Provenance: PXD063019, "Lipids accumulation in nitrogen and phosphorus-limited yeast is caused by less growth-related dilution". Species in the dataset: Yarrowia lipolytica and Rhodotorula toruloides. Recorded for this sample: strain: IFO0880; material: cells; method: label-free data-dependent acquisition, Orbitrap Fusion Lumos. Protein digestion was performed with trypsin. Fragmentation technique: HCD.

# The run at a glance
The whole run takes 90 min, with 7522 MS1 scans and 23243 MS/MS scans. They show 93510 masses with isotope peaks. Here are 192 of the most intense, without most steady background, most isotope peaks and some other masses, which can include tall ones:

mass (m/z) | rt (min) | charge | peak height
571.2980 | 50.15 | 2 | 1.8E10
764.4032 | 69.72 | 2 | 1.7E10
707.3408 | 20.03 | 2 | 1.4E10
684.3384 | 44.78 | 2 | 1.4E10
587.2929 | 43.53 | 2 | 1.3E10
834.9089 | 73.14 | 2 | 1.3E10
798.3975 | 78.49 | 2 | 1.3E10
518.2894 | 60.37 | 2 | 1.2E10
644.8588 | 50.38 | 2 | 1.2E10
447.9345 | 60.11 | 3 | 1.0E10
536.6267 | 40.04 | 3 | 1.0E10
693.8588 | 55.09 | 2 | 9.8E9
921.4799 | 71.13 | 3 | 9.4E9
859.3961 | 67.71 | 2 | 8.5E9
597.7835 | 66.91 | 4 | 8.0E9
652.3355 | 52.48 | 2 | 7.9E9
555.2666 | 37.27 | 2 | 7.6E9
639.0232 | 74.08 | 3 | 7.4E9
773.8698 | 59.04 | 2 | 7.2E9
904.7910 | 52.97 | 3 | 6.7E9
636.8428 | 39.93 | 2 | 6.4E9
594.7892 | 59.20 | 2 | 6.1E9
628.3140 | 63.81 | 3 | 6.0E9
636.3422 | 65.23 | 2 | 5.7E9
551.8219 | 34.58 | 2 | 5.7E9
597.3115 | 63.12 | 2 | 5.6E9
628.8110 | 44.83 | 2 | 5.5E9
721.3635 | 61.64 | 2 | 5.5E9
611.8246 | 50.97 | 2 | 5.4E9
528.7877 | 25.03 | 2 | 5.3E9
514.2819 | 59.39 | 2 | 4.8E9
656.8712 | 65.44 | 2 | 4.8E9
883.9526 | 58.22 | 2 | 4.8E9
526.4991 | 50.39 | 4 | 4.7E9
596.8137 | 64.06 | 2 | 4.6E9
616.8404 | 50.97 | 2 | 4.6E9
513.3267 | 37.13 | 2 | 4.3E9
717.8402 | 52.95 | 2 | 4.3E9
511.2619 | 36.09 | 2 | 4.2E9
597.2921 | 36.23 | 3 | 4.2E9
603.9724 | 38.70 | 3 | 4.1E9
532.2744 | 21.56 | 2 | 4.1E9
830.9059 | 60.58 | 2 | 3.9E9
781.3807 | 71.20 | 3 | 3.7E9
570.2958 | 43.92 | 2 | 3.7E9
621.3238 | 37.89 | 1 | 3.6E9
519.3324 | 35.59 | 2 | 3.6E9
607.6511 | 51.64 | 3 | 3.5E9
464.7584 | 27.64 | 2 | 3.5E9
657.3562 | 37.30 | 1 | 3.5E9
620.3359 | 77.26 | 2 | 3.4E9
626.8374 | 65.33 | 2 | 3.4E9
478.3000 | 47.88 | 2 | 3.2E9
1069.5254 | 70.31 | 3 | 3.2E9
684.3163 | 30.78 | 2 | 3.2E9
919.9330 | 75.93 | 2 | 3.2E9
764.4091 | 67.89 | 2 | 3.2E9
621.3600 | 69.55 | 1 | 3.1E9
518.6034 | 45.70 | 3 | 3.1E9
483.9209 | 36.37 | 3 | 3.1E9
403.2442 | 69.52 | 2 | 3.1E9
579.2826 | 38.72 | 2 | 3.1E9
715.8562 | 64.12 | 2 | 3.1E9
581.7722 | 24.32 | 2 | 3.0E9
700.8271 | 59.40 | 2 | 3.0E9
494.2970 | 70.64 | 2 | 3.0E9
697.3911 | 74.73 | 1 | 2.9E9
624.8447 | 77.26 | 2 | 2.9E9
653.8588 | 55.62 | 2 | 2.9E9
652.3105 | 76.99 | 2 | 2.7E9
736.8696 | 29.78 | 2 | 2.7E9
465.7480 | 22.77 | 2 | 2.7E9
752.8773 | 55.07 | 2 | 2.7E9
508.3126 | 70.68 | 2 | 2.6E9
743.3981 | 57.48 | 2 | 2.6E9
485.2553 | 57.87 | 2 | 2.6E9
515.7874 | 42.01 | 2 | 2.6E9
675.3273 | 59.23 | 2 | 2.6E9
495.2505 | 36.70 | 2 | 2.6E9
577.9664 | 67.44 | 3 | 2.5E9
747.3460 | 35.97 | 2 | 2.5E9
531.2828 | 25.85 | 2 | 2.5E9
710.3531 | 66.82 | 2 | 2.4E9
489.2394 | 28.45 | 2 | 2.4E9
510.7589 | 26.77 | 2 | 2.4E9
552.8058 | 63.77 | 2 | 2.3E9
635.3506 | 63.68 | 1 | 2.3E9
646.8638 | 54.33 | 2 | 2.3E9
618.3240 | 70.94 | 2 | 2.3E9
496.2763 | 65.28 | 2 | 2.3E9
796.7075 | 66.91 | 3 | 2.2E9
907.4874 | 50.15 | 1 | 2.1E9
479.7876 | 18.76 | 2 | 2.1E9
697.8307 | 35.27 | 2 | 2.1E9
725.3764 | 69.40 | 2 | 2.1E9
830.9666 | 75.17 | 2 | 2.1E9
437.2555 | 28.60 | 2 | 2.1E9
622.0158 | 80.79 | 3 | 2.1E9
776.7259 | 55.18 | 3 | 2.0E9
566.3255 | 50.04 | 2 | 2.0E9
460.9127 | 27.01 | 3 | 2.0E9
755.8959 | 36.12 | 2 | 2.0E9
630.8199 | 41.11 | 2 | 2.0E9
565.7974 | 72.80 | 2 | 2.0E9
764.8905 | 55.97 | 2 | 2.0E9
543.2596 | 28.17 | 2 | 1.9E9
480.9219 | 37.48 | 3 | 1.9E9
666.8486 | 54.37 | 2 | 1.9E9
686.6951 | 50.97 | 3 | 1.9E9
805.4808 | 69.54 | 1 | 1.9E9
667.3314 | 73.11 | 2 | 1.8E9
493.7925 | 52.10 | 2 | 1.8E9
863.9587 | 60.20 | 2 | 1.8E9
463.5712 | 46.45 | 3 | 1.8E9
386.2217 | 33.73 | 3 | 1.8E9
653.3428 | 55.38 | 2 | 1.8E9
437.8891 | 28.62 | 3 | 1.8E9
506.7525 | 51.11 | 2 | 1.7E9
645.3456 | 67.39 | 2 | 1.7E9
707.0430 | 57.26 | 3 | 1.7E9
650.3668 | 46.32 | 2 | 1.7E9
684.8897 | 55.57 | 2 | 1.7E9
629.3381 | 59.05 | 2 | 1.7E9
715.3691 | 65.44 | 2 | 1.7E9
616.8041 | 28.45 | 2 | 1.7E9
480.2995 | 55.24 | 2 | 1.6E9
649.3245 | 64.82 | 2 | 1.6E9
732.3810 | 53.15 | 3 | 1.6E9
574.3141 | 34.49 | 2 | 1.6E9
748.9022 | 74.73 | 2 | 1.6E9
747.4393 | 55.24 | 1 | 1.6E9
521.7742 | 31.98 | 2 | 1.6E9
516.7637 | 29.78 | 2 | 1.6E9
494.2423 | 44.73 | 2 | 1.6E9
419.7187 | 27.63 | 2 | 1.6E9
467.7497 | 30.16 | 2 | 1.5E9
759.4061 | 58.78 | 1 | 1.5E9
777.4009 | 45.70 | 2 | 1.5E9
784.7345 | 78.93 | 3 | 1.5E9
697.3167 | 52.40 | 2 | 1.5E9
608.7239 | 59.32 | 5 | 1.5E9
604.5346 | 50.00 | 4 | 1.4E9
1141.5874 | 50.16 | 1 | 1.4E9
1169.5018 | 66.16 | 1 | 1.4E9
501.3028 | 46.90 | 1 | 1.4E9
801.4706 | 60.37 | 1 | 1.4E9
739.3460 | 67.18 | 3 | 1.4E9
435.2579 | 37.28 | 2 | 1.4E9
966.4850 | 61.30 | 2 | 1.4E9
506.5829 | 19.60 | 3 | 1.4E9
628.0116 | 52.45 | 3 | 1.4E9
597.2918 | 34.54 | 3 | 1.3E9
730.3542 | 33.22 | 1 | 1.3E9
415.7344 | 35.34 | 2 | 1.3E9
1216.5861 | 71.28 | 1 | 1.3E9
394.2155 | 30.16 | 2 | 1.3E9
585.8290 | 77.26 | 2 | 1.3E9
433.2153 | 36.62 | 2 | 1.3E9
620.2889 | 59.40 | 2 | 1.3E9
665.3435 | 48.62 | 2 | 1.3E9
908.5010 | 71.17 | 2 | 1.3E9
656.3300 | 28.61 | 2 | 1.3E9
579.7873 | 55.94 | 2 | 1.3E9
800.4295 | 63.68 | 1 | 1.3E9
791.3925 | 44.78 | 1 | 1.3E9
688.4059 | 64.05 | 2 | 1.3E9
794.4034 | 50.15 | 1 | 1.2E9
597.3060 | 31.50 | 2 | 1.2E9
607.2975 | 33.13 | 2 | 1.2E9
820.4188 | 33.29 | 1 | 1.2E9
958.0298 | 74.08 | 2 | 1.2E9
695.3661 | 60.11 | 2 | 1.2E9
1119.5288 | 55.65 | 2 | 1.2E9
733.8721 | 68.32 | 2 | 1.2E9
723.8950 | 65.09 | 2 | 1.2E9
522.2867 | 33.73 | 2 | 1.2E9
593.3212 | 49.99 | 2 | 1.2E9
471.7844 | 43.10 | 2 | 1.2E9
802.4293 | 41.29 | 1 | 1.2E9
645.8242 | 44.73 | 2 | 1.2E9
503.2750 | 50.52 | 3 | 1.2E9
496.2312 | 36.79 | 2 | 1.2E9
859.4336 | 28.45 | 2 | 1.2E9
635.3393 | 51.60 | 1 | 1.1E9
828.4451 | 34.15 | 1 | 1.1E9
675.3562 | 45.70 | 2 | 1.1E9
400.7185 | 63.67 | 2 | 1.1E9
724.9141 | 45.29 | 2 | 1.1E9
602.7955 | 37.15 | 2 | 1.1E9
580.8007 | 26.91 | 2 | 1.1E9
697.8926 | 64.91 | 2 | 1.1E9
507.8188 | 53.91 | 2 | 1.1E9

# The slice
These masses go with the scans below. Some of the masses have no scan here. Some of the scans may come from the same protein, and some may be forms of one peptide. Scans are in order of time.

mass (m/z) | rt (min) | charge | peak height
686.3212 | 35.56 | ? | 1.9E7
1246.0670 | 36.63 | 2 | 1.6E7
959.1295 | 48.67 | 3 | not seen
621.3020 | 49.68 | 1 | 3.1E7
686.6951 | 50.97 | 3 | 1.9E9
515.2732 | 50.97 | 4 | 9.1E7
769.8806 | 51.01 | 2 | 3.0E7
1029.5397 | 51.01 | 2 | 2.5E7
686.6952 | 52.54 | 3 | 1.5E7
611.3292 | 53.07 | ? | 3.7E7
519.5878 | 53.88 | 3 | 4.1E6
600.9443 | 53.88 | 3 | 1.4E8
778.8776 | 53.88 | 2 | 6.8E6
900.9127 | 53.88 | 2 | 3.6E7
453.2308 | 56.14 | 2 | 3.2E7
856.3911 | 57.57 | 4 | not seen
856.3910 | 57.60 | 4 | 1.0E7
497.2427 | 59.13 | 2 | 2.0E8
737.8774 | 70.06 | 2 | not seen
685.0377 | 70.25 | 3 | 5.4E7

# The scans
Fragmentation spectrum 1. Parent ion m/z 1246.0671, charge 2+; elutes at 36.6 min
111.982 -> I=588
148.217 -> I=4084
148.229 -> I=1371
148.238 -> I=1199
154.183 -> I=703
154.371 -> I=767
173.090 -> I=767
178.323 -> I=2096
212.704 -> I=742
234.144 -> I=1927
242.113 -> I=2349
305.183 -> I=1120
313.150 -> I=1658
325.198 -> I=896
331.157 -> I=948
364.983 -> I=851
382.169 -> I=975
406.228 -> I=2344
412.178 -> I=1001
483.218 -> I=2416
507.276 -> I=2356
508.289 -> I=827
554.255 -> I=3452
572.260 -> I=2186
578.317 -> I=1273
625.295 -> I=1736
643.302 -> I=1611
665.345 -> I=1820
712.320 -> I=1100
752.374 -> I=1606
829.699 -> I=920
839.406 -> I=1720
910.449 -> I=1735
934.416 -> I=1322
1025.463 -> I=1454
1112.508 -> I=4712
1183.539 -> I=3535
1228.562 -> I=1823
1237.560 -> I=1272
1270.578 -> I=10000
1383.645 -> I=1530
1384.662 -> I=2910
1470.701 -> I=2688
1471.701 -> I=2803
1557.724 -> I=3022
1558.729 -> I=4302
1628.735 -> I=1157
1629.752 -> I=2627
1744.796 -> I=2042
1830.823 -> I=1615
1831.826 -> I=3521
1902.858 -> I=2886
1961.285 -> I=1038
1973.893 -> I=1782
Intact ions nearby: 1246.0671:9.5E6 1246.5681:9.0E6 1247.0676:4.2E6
Assigned peaks: y2 at 234.144; y3 at 305.183; y4 at 406.228; y5 at 507.276; y6 at 578.317; y7 at 665.345; y8 at 752.374; y9 at 839.406; y10 at 910.449; y11 at 1025.463; y12 at 1112.508; y13 at 1183.539; y14 at 1270.578; y15 at 1383.645; y16 at 1470.701; y17 at 1557.724; y18 at 1628.735; y20 at 1830.823; b4 at 331.157; b11 at 934.416; b3-H2O at 242.113; b4-H2O at 313.150; b7-H2O at 572.260; b8-H2O at 643.302; prec-NH3++ at 1237.560; TA internal at 173.090; y16 isotope at 1471.701; y17 isotope at 1558.729; y20 isotope at 1831.826
Top candidate: ASTASTAASDASSISASDASSSATTASK, almost certain

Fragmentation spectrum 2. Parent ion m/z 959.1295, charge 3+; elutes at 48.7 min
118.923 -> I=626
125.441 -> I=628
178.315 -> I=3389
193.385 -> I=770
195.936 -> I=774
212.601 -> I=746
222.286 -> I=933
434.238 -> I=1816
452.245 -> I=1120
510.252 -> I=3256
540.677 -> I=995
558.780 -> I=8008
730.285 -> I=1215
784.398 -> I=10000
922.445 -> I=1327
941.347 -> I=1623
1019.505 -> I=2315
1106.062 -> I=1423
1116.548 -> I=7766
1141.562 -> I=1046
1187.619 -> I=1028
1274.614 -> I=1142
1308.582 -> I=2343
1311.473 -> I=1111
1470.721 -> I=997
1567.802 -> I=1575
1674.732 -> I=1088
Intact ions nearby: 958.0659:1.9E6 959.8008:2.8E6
Assigned peaks: y9 at 922.445; y10 at 1019.505; y10++ at 510.252; y11 at 1116.548; y11++ at 558.780; y13 at 1274.614; y15 at 1470.721; y16 at 1567.802; y16++ at 784.398; b13 at 1308.582; PPVSA internal at 452.245
Top candidate: FGDM[+15.9949]QATLTGQAAPPVSAPPPSGPSGQHR, about even

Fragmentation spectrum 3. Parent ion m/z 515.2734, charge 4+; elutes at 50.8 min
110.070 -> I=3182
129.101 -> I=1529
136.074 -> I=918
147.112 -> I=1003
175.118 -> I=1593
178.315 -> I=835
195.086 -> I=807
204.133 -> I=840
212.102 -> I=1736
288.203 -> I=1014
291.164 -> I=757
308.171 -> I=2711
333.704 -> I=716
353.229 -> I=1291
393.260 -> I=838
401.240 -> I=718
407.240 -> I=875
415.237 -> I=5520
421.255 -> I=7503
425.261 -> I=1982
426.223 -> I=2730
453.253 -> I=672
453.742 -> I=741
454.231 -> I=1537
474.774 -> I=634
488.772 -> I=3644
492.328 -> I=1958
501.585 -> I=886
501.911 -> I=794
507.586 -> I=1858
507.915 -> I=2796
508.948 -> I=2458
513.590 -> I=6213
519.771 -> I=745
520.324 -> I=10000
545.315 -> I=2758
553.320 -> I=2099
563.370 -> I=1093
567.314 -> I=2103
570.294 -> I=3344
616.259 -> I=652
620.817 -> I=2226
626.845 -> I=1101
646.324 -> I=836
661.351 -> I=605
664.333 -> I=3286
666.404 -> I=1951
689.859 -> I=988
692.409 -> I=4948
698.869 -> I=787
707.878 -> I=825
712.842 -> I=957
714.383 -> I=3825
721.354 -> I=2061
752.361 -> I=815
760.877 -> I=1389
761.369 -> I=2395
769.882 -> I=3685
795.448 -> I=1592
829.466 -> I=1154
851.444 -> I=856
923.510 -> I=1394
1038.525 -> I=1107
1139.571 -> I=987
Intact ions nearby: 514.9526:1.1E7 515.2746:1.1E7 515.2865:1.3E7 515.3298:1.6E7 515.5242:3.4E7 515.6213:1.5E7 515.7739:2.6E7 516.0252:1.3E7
Assigned peaks: y1 at 175.118; y2 at 288.203; y3 at 425.261; y4 at 553.320; y5 at 666.404; y5++ at 333.704; y6 at 795.448; y7 at 923.510; y8 at 1038.525; y8++ at 519.771; y9 at 1139.571; y9++ at 570.294; y10++ at 620.817; y11++ at 664.333; y12++ at 721.354; y13++ at 769.882; y13+++ at 513.590; b2 at 195.086; b3 at 308.171; b4 at 421.255; b5 at 520.324; y7-H2O++ at 453.253; y7-NH3++ at 453.742; y12-NH3++ at 712.842; y13-H2O++ at 760.877; y13-NH3++ at 761.369; a4 at 393.260; a5 at 492.328; PN internal at 212.102; PNSTTD internal at 616.259; Imm-H at 110.070
Top candidate: HGLLVPNSTTDQELQHLR, almost certain
Further peaks fit a co-eluting peptide: RPVPLEHFLYSGK/3 at m/z 514.95, with y1 at 147.112; y2 at 204.133; y3 at 291.164; b3 at 353.229; y4 at 454.231; b5 at 563.370; y5 at 567.314; b6 at 692.409; y6 at 714.383; b7 at 829.466; y7 at 851.444

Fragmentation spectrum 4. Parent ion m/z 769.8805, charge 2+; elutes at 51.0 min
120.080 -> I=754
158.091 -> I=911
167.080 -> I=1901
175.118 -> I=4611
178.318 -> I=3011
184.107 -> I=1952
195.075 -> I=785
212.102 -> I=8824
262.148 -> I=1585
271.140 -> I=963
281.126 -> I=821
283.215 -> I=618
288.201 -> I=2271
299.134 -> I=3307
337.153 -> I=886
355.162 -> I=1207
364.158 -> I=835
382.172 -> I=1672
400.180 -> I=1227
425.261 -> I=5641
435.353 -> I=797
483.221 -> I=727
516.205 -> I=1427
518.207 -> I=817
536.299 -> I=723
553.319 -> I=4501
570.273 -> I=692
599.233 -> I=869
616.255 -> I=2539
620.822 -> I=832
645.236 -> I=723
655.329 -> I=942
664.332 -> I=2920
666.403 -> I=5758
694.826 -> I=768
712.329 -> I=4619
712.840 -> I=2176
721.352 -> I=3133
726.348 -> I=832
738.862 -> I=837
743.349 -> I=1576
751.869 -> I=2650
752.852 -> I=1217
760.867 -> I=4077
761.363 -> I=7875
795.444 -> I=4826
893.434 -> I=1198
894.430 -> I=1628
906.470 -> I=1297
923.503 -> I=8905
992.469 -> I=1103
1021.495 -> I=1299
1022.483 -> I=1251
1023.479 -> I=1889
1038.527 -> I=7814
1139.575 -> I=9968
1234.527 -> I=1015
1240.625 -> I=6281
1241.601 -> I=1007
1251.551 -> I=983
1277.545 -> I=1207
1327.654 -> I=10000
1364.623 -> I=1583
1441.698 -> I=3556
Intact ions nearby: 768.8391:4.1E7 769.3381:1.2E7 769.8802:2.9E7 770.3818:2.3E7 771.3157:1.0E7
Against scan 3, this peptide measures about 519.32 Da lighter. The peaks in common include that scan's y5, y6, y7, y8, y9, y10++, y11++ and y12++.
Assigned peaks: y1 at 175.118; y2 at 288.201; y3 at 425.261; y4 at 553.319; y5 at 666.403; y6 at 795.444; y7 at 923.503; y8 at 1038.527; y9 at 1139.575; y10 at 1240.625; y10++ at 620.822; y11 at 1327.654; y11++ at 664.332; y12 at 1441.698; y12++ at 721.352; b2 at 212.102; b3 at 299.134; b4 at 400.180; b6 at 616.255; b11 at 1251.551; y1-NH3 at 158.091; y7-NH3 at 906.470; y8-NH3 at 1021.495; y11-H2O++ at 655.329; y12-NH3++ at 712.840; b2-NH3 at 195.075; b3-H2O at 281.126; b4-H2O at 382.172; b5-H2O at 483.221; b6-NH3 at 599.233; b11-NH3 at 1234.527; a2 at 184.107; a3 at 271.140; prec-H2O++ at 760.867; prec-NH3++ at 761.363
Top candidate: PNSTTDQELQHLR, almost certain

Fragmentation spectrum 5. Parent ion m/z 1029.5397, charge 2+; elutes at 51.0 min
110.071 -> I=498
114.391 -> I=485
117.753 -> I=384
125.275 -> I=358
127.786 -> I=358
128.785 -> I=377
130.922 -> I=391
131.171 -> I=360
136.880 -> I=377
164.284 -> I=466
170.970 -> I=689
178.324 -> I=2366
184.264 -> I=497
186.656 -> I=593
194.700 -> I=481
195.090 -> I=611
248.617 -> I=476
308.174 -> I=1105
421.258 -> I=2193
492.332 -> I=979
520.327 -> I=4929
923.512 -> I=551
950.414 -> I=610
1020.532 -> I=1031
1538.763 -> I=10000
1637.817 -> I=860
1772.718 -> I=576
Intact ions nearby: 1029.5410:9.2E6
Same neutral mass as scan 3, in a different charge state and at about the same time. Recurring here: scan 3's b2, b3, b4, b5 and y7.
Assigned peaks: y7 at 923.512; y13 at 1538.763; b2 at 195.090; b3 at 308.174; b4 at 421.258; b5 at 520.327; a5 at 492.332; prec-H2O++ at 1020.532; Imm-H at 110.071
Top candidate: HGLLVPNSTTDQELQHLR, highly likely

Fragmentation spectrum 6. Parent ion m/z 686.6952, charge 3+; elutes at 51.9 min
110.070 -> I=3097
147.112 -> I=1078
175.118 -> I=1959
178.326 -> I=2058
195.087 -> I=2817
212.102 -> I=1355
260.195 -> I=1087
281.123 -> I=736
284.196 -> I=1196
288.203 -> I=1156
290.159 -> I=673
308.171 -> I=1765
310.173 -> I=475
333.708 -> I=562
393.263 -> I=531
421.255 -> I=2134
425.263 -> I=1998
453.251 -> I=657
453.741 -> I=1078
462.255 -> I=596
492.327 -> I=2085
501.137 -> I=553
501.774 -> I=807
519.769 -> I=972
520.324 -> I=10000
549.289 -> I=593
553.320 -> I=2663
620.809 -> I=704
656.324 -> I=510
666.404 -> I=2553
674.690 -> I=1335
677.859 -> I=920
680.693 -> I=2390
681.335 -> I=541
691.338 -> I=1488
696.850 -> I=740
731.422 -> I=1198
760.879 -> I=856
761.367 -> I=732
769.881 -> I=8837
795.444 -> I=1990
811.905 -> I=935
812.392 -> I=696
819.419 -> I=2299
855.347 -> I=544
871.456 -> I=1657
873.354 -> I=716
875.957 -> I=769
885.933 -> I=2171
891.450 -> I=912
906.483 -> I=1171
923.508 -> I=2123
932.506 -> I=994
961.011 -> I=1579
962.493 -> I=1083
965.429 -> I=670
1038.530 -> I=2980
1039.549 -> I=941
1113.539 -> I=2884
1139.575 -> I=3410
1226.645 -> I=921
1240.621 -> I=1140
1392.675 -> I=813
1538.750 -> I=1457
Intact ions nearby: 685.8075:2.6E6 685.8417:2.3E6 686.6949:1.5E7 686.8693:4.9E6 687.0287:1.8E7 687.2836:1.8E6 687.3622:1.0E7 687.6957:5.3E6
The same neutral mass as scan 3, at another charge. Recurring here: that scan's y5++, y6, y7, y8, y8++, y9, y10++ and y13++.
Assigned peaks: y1 at 175.118; y2 at 288.203; y3 at 425.263; y4 at 553.320; y5 at 666.404; y5++ at 333.708; y6 at 795.444; y7 at 923.508; y7++ at 462.255; y8 at 1038.530; y8++ at 519.769; y9 at 1139.575; y10 at 1240.621; y10++ at 620.809; y13 at 1538.750; y13++ at 769.881; y14++ at 819.419; y15++ at 875.957; y16++ at 932.506; y17++ at 961.011; b2 at 195.087; b3 at 308.171; b4 at 421.255; b5 at 520.324; b7 at 731.422; b13 at 1392.675; b13++ at 696.850; b16++ at 885.933; y7-NH3 at 906.483; y7-H2O++ at 453.251; y7-NH3++ at 453.741; y13-H2O++ at 760.879; y13-NH3++ at 761.367; b3-H2O at 290.159; b10-H2O++ at 501.774; a4 at 393.263; a5 at 492.327; prec-H2O+++ at 680.693; PN internal at 212.102; GLL internal at 284.196; Imm-H at 110.070
Top candidate: HGLLVPNSTTDQELQHLR, almost certain

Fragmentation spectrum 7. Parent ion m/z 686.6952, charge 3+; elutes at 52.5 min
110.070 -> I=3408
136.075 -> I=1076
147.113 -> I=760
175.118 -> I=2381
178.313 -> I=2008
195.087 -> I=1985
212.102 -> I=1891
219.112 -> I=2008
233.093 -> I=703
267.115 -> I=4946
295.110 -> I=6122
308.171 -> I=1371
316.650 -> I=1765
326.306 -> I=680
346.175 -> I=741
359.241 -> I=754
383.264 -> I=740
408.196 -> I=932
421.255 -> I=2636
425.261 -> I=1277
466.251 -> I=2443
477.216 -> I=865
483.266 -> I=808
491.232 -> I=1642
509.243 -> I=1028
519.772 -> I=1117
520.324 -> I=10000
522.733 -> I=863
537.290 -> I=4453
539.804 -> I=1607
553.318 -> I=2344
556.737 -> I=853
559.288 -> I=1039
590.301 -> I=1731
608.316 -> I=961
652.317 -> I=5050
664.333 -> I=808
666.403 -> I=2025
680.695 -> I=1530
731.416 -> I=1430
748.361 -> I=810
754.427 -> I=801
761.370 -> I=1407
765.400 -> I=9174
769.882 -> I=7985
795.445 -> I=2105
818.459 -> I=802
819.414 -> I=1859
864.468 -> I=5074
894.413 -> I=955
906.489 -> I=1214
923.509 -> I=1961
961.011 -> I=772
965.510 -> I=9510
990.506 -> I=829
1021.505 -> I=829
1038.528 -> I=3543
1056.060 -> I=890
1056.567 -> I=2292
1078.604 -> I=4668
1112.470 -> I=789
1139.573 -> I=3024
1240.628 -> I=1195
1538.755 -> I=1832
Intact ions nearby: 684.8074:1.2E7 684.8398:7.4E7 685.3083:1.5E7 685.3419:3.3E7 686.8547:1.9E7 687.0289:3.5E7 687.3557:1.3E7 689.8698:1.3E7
Same precursor as scan 6. Recurring here: scan 6's y8, y8++, y9, y10, y13, y13++, y14++ and y17++.
Assigned peaks: y1 at 175.118; y3 at 425.261; y4 at 553.318; y5 at 666.403; y6 at 795.445; y7 at 923.509; y8 at 1038.528; y8++ at 519.772; y9 at 1139.573; y10 at 1240.628; y11++ at 664.333; y13 at 1538.755; y13++ at 769.882; y14++ at 819.414; y17++ at 961.011; b2 at 195.087; b3 at 308.171; b4 at 421.255; b5 at 520.324; b7 at 731.416; b8 at 818.459; y7-NH3 at 906.489; y8-NH3 at 1021.505; y13-NH3++ at 761.370; b11-H2O++ at 559.288; prec-H2O+++ at 680.695; PN internal at 212.102; GLLV internal at 383.264; Imm-H at 110.070
Top candidate: HGLLVPNSTTDQELQHLR, almost certain
Further peaks fit a co-eluting peptide: YMITVIDAPGHR/2 at m/z 686.86, with b2 at 295.110; b3 at 408.196; y4 at 466.251; b4 at 509.243; y5 at 537.290; y6 at 652.317; y7 at 765.400; y8 at 864.468; y9 at 965.510; y10 at 1078.604

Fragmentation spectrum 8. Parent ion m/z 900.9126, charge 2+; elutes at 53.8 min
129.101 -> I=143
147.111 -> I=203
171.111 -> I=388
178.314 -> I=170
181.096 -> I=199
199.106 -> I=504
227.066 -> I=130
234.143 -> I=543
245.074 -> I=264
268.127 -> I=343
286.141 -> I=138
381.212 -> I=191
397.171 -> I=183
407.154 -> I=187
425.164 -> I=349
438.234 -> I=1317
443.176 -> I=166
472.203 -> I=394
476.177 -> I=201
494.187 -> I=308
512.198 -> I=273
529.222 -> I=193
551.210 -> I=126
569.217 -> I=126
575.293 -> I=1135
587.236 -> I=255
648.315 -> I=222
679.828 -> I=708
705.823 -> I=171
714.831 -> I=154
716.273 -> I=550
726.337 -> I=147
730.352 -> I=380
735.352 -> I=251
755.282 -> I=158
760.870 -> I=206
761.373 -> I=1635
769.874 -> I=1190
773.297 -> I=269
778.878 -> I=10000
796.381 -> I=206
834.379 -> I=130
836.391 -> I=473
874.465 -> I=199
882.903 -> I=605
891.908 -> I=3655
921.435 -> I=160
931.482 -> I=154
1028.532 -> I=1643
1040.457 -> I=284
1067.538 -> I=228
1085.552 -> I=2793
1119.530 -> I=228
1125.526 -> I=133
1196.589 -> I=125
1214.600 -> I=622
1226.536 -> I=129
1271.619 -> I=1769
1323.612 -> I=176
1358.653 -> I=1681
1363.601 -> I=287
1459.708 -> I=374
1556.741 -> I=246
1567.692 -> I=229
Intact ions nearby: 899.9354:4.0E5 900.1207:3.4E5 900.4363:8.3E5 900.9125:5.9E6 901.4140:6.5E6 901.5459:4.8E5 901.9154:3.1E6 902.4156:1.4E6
Assigned peaks: y1 at 147.111; y2 at 234.143; y3 at 381.212; y4 at 438.234; y5 at 575.293; y6 at 761.373; y7 at 874.465; y8 at 931.482; y9 at 1028.532; y10 at 1085.552; y11 at 1214.600; y12 at 1271.619; y13 at 1358.653; y13++ at 679.828; y14 at 1459.708; y14++ at 730.352; y15 at 1556.741; y15++ at 778.878; y16++ at 836.391; b2 at 245.074; b4 at 443.176; b6 at 587.236; b7 at 716.273; b8 at 773.297; b11 at 1040.457; b12 at 1226.536; b13 at 1363.601; b15 at 1567.692; y1-H2O at 129.101; y10-H2O at 1067.538; y11-H2O at 1196.589; y15-H2O++ at 769.874; b2-H2O at 227.066; b4-H2O at 425.164; b5-H2O at 512.198; b6-H2O at 569.217; b8-H2O at 755.282; prec-H2O++ at 891.908; PT-H2O internal at 181.096; PT internal at 199.106; PTS-H2O internal at 268.127; PTS internal at 286.141; PTSGE internal at 472.203; PTSGEG internal at 529.222
Top candidate: EDPTSGEGPGIWHGFSK, almost certain

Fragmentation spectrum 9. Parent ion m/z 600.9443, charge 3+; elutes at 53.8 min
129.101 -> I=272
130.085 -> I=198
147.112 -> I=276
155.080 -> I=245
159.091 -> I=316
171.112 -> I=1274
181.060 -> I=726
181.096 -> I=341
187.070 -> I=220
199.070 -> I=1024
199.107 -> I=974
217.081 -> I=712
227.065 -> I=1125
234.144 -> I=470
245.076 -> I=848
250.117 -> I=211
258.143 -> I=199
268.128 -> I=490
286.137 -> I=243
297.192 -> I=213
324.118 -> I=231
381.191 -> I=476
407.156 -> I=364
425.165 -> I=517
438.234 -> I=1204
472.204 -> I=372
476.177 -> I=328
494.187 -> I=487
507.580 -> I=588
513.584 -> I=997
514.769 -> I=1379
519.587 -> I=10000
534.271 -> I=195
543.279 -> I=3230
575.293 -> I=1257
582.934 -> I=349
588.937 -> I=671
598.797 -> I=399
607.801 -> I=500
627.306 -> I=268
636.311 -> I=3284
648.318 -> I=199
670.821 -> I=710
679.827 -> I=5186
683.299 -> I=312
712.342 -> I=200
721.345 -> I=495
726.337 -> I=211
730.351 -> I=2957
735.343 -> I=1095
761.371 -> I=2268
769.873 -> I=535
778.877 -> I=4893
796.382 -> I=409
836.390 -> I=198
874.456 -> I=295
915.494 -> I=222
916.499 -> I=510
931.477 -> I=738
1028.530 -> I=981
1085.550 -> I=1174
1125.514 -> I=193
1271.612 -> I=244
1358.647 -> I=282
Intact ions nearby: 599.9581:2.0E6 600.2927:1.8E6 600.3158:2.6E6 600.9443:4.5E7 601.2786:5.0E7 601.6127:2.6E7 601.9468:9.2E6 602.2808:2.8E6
Same neutral mass as scan 8, in a different charge state and at about the same time. Recurring here: scan 8's y9, y10, y12, y13, y13++, y14++, y15++ and y16++.
Assigned peaks: y1 at 147.112; y2 at 234.144; y4 at 438.234; y5 at 575.293; y6 at 761.371; y6++ at 381.191; y7 at 874.456; y8 at 931.477; y9 at 1028.530; y9++ at 514.769; y10 at 1085.550; y10++ at 543.279; y11++ at 607.801; y12 at 1271.612; y12++ at 636.311; y13 at 1358.647; y13++ at 679.827; y14++ at 730.351; y15++ at 778.877; y15+++ at 519.587; y16++ at 836.390; b2 at 245.076; y1-H2O at 129.101; y1-NH3 at 130.085; y10-H2O++ at 534.271; y11-H2O++ at 598.797; y12-H2O++ at 627.306; y13-H2O++ at 670.821; y14-H2O++ at 721.345; y15-H2O++ at 769.873; b2-H2O at 227.065; b3-H2O at 324.118; b4-H2O at 425.165; a2 at 217.081; GP internal at 155.080; GI internal at 171.112; PT-H2O internal at 181.096; GE internal at 187.070; PT internal at 199.107; PTS-H2O internal at 268.128; PTS internal at 286.137; PTSGE internal at 472.204; Imm-W at 159.091
Top candidate: EDPTSGEGPGIWHGFSK, almost certain

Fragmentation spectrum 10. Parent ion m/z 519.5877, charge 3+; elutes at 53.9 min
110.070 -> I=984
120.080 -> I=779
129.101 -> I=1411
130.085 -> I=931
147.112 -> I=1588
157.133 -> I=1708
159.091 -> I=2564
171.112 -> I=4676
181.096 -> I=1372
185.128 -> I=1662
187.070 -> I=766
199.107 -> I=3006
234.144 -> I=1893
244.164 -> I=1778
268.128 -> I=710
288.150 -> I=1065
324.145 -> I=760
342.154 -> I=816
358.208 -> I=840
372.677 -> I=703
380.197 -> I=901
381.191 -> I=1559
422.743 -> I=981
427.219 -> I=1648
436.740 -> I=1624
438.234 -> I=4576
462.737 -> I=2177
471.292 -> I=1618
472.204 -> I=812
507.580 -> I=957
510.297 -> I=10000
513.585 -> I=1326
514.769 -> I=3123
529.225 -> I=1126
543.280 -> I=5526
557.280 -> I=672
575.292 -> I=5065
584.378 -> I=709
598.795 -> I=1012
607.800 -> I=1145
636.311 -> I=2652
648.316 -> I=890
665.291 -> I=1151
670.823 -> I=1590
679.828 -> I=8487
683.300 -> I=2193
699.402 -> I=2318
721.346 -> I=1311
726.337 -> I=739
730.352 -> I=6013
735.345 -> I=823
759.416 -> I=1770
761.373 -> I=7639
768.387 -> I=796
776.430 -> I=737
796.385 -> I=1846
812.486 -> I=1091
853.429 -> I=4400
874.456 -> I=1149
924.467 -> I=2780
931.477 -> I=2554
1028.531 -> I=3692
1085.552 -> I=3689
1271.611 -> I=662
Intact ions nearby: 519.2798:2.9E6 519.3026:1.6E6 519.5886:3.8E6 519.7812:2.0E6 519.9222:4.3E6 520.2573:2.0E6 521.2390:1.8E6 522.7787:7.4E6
Compared with scan 8, the neutral mass is about 244.07 Da lighter. The two peak together, so the shorter may have broken off the longer in the ion source. Recurring here: that scan's y6, y7, y8, y9, y10, y12, y13++ and y14++. Moved by the same mass: scan 8's b4 to 199.107 (b2 here), b7 to 472.204 (b5 here), b8 to 529.225 (b6 here), b11 to 796.385 (b9 here).
Assigned peaks: y1 at 147.112; y2 at 234.144; y4 at 438.234; y5 at 575.292; y5++ at 288.150; y6 at 761.373; y6++ at 381.191; y7 at 874.456; y8 at 931.477; y9 at 1028.531; y9++ at 514.769; y10 at 1085.552; y10++ at 543.280; y11++ at 607.800; y12 at 1271.611; y12++ at 636.311; y13++ at 679.828; y14++ at 730.352; b2 at 199.107; b5 at 472.204; b6 at 529.225; b8 at 683.300; b9 at 796.385; y1-H2O at 129.101; y1-NH3 at 130.085; y5-H2O at 557.280; y6-NH3++ at 372.677; y11-H2O++ at 598.795; y13-H2O++ at 670.823; y14-H2O++ at 721.346; b2-H2O at 181.096; b3-H2O at 268.128; b8-H2O at 665.291; a2 at 171.112; a9 at 768.387; prec-H2O+++ at 513.585; GE internal at 187.070; WH internal at 324.145; HGF internal at 342.154; Imm-H at 110.070; Imm-F at 120.080; Imm-W at 159.091
Top candidate: PTSGEGPGIWHGFSK, almost certain

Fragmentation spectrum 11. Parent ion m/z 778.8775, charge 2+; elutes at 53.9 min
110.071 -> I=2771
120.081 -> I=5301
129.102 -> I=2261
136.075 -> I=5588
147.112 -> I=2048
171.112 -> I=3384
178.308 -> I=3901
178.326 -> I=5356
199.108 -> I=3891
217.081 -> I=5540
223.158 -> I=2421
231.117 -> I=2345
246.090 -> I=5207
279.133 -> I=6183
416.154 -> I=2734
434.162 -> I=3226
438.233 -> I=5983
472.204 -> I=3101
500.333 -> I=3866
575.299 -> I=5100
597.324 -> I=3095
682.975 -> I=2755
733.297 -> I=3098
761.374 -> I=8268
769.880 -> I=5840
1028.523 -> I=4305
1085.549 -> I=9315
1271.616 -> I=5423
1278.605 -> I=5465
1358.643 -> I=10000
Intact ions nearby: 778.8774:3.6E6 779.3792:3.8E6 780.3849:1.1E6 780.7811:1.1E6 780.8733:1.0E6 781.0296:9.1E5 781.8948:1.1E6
Same neutral mass as scan 10, in a different charge state and at about the same time. The peaks in common include scan 10's b5, y1, y4, y5, y6, y9, y10 and y12.
Assigned peaks: y1 at 147.112; y4 at 438.233; y5 at 575.299; y6 at 761.374; y9 at 1028.523; y10 at 1085.549; y12 at 1271.616; y13 at 1358.643; b2 at 199.108; b5 at 472.204; y1-H2O at 129.102; a2 at 171.112; prec-H2O++ at 769.880; Imm-H at 110.071; Imm-F at 120.081
Top candidate: PTSGEGPGIWHGFSK, almost certain

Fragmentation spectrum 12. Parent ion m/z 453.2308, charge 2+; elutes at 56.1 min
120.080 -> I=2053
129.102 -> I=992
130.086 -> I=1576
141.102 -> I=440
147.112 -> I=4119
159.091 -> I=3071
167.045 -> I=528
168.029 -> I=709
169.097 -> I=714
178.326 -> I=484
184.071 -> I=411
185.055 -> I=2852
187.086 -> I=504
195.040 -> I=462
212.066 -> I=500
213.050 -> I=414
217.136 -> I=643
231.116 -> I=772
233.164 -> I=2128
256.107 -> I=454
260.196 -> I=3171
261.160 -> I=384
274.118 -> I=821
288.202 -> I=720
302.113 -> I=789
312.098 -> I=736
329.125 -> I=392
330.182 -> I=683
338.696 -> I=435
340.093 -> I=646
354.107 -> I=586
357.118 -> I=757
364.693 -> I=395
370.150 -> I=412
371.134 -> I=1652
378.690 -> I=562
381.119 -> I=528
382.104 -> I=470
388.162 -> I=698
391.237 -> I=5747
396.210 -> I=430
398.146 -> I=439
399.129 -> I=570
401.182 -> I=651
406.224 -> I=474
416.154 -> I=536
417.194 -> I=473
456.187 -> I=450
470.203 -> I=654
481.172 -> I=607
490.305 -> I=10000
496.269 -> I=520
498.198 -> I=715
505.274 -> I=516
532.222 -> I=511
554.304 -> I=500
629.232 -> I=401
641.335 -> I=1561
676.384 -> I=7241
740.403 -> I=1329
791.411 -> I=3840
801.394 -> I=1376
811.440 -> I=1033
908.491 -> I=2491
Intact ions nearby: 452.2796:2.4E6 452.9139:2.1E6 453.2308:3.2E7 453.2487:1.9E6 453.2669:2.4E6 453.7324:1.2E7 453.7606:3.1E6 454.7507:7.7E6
Assigned peaks: y1 at 147.112; y2 at 260.196; y3 at 391.237; y4 at 490.305; y5 at 676.384; y5++ at 338.696; y6 at 791.411; y6++ at 396.210; b3 at 416.154; y1-H2O at 129.102; y1-NH3 at 130.086; y5-NH3++ at 330.182; b2-H2O at 212.066; b2-NH3 at 213.050; b3-H2O at 398.146; b3-NH3 at 399.129; b4-NH3 at 498.198; b5-NH3 at 629.232; a3 at 388.162; VM internal at 231.116; DW-CO internal at 274.118; DW internal at 302.113; DWV internal at 401.182; WVM internal at 417.194; DWVM internal at 532.222; Imm-W at 159.091
Top candidate: NDWVMIK, almost certain

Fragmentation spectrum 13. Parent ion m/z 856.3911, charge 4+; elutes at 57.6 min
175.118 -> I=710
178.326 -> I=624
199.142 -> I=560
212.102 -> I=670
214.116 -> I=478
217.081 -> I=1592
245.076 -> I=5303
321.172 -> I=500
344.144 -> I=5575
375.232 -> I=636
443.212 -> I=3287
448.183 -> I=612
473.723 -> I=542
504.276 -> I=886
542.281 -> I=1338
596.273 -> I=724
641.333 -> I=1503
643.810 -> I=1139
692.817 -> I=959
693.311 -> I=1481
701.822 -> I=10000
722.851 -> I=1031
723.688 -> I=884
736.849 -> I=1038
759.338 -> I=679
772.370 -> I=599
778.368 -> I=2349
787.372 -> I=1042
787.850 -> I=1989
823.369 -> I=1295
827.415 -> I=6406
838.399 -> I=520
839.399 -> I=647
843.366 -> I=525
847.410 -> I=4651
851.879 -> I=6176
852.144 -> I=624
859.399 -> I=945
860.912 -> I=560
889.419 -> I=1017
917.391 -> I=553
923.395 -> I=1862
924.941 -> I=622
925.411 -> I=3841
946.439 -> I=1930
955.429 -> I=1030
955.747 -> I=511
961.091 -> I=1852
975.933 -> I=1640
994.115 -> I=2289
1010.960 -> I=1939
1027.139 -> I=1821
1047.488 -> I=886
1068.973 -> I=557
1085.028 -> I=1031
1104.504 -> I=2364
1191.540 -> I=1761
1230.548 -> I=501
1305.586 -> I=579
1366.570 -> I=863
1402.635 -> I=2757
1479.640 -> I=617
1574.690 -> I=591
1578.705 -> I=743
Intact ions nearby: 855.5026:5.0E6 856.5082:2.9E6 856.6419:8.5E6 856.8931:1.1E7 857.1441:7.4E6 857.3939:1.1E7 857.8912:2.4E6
Assigned peaks: y1 at 175.118; y3 at 375.232; y4 at 504.276; y5 at 641.333; y5++ at 321.172; y6 at 772.370; y7 at 859.399; y8 at 946.439; y8++ at 473.723; y9 at 1047.488; y10 at 1104.504; y11 at 1191.540; y11++ at 596.273; y12 at 1305.586; y13 at 1402.635; y13++ at 701.822; y14++ at 759.338; y15 at 1574.690; y15++ at 787.850; y16++ at 823.369; y17++ at 851.879; y18++ at 925.411; y19++ at 975.933; y20++ at 1068.973; y23++ at 1230.548; y26+++ at 923.395; y27+++ at 961.091; y28+++ at 994.115; y29+++ at 1027.139; b2 at 245.076; b3 at 344.144; b4 at 443.212; b5 at 542.281; b12++ at 643.810; b13++ at 736.849; b14++ at 787.372; b15++ at 860.912; b16++ at 889.419; b17++ at 924.941; b19++ at 1010.960; y13-H2O++ at 692.817; y13-NH3++ at 693.311; y17-NH3++ at 843.366; b14-H2O++ at 778.368; a2 at 217.081; prec-NH3++++ at 852.144; VV internal at 199.142; PN internal at 212.102
Top candidate: DEVVVIGNHHDAWTFGAGDPNSGTSSMHETVR, almost certain

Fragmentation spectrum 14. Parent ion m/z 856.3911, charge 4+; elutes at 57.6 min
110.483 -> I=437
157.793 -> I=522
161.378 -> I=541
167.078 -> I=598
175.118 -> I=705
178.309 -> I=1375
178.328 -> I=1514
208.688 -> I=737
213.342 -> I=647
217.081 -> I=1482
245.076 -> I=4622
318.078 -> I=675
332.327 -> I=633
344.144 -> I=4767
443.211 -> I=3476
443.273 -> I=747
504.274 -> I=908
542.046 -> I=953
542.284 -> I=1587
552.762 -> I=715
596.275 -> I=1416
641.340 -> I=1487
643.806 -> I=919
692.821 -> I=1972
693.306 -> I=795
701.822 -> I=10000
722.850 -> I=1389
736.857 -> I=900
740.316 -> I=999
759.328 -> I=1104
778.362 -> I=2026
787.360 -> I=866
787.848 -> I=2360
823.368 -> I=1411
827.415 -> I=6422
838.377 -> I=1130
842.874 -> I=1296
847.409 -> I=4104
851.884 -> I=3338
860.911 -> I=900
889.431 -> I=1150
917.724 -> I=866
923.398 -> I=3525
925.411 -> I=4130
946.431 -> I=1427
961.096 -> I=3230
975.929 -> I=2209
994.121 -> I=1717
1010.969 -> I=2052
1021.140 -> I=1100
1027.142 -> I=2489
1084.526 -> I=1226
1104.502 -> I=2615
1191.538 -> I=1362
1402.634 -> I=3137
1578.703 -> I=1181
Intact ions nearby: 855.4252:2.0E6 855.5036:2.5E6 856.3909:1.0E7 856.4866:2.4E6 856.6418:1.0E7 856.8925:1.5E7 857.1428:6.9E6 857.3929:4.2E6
Same precursor as scan 13 and at about the same time. Recurring here: that scan's y16++, y17++, y18++, y19++, y26+++, y27+++, y28+++ and y29+++.
Assigned peaks: y1 at 175.118; y4 at 504.274; y5 at 641.340; y8 at 946.431; y10 at 1104.502; y10++ at 552.762; y11 at 1191.538; y11++ at 596.275; y13 at 1402.634; y13++ at 701.822; y14++ at 759.328; y15++ at 787.848; y16++ at 823.368; y17++ at 851.884; y18++ at 925.411; y19++ at 975.929; y26+++ at 923.398; y27+++ at 961.096; y28+++ at 994.121; y29+++ at 1027.142; b2 at 245.076; b3 at 344.144; b4 at 443.211; b5 at 542.284; b12++ at 643.806; b13++ at 736.857; b14++ at 787.360; b15++ at 860.911; b16++ at 889.431; b19++ at 1010.969; y13-H2O++ at 692.821; y13-NH3++ at 693.306; y17-H2O++ at 842.874; b14-H2O++ at 778.362; a2 at 217.081
Top candidate: DEVVVIGNHHDAWTFGAGDPNSGTSSMHETVR, almost certain

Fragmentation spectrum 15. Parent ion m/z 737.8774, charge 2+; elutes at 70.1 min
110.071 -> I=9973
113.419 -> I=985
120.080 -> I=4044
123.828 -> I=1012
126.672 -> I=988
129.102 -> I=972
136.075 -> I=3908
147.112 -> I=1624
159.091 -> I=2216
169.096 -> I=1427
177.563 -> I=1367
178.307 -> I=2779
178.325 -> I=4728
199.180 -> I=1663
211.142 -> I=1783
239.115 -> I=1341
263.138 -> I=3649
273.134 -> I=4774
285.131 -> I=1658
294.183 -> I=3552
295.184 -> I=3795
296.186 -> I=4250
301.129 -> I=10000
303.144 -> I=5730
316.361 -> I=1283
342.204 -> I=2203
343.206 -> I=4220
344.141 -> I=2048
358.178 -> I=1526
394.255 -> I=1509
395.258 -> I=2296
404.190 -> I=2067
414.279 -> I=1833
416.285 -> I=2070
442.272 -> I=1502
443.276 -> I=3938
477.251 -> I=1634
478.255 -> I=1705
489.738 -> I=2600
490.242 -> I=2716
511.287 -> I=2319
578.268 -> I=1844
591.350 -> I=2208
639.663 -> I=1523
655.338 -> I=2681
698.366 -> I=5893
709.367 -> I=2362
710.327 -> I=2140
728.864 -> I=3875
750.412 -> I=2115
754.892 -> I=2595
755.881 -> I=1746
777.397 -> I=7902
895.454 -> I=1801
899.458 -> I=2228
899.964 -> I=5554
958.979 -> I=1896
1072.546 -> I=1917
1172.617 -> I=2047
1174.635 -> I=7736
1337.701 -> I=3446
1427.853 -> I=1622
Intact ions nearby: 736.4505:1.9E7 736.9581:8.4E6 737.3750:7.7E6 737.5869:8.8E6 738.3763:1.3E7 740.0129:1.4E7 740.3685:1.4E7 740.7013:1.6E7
Assigned peaks: y2 at 303.144; y3 at 404.190; y6 at 777.397; y10 at 1174.635; y11 at 1337.701; b2 at 301.129; b6 at 698.366; b10 at 1172.617; b11++ at 655.338; a2 at 273.134; prec-H2O++ at 728.864; TH internal at 239.115; Imm-H at 110.071; Imm-F at 120.080; Imm-Y at 136.075
Top candidate: HYALNVPLYTHF, almost certain

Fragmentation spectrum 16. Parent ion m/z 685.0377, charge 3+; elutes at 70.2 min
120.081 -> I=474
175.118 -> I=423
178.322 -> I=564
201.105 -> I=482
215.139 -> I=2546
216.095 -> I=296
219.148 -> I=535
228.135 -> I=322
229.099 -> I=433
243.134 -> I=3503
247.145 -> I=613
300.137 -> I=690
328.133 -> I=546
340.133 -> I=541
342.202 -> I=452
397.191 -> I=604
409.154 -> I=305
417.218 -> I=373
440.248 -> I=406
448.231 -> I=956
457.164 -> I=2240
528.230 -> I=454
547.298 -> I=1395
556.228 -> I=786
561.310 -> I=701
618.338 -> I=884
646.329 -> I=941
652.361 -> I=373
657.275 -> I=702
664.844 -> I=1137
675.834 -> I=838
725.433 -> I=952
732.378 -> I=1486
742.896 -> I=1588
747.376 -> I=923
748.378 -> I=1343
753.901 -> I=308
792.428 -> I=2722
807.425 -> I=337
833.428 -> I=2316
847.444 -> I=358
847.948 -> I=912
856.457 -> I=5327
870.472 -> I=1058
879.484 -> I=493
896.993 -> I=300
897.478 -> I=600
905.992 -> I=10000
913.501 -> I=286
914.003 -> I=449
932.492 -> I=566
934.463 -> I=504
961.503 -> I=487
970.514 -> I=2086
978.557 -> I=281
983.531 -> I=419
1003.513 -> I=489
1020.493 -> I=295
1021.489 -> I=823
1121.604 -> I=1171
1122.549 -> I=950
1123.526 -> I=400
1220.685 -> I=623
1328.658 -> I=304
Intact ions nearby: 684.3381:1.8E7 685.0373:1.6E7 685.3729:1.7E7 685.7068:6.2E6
Assigned peaks: y1 at 175.118; y3 at 448.231; y4 at 547.298; y5 at 618.338; y6 at 732.378; y7 at 833.428; y7++ at 417.218; y8 at 932.492; y12++ at 664.844; y13++ at 742.896; y14++ at 792.428; y15++ at 856.457; y16++ at 905.992; y17++ at 970.514; b2 at 243.134; b3 at 342.202; b6 at 725.433; b10 at 1121.604; b10++ at 561.310; b11 at 1220.685; b14++ at 753.901; y15-H2O++ at 847.444; y15-NH3++ at 847.948; y16-H2O++ at 896.993; y16-NH3++ at 897.478; y17-H2O++ at 961.503; b12-H2O++ at 652.361; a2 at 215.139; PM-CO internal at 201.105; VQ internal at 228.135; PM internal at 229.099; PMA internal at 300.137; PPMA internal at 397.191
Top candidate: LEVQVRPPMAVTNAVSWR, almost certain

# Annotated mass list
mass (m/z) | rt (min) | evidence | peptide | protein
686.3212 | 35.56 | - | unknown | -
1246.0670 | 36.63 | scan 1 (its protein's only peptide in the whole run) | ASTASTAASDASSISASDASSSATTASK | Uncharacterized protein (A0A0K3CE73) (rests on one peptide)
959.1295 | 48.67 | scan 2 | FGDM[+15.9949]QATLTGQAAPPVSAPPPSGPSGQHR (uncertain) | DIS3-like exonuclease 2 (A0A0K3CRX3), if the peptide is right
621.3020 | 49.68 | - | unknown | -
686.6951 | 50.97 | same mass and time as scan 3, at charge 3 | HGLLVPNSTTDQELQHLR | Eukaryotic translation initiation factor 6 (A0A061B3S8)
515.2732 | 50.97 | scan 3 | HGLLVPNSTTDQELQHLR | Eukaryotic translation initiation factor 6 (A0A061B3S8)
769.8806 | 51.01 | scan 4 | PNSTTDQELQHLR | Eukaryotic translation initiation factor 6 (A0A061B3S8)
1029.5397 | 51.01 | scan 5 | HGLLVPNSTTDQELQHLR | Eukaryotic translation initiation factor 6 (A0A061B3S8)
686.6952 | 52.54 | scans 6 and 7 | HGLLVPNSTTDQELQHLR | Eukaryotic translation initiation factor 6 (A0A061B3S8)
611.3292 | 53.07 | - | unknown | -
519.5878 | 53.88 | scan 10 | PTSGEGPGIWHGFSK | Glutamate carboxypeptidase II (A0A2S9ZXE8)
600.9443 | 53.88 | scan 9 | EDPTSGEGPGIWHGFSK | Glutamate carboxypeptidase II (A0A2S9ZXE8)
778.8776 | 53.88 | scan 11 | PTSGEGPGIWHGFSK | Glutamate carboxypeptidase II (A0A2S9ZXE8)
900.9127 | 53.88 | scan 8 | EDPTSGEGPGIWHGFSK | Glutamate carboxypeptidase II (A0A2S9ZXE8)
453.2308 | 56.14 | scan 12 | NDWVMIK | BY PROTMAP: gi|342319576|gb|EGU11523.1| 60S ribosomal protein L3 [Rhodotorula glutinis ATCC 204091] (A0A0K3CE84)
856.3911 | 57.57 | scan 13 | DEVVVIGNHHDAWTFGAGDPNSGTSSMHETVR | Glutamate carboxypeptidase II (A0A2S9ZXE8)
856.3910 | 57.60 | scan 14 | DEVVVIGNHHDAWTFGAGDPNSGTSSMHETVR | Glutamate carboxypeptidase II (A0A2S9ZXE8)
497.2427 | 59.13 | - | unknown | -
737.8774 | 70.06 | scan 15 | HYALNVPLYTHF | DIS3-like exonuclease 2 (A0A0K3CRX3)
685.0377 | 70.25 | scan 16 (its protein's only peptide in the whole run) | LEVQVRPPMAVTNAVSWR | RHTO0S01e05116g1_1 (A0A061ADQ5) (rests on one peptide)

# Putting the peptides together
- Scans 3, 4, 5, 6 and 7: 2 peptides of Eukaryotic translation initiation factor 6 (FGENESH: predicted gene_11.336, A0A061B3S8). These scans cover residues 69-86 of its 245 residues.
- Scans 8, 9, 10, 11, 13 and 14: 3 peptides of Glutamate carboxypeptidase II (AAT19DRAFT_11171, A0A2S9ZXE8). These scans cover residues 271-287 and 505-536 of its 882 residues.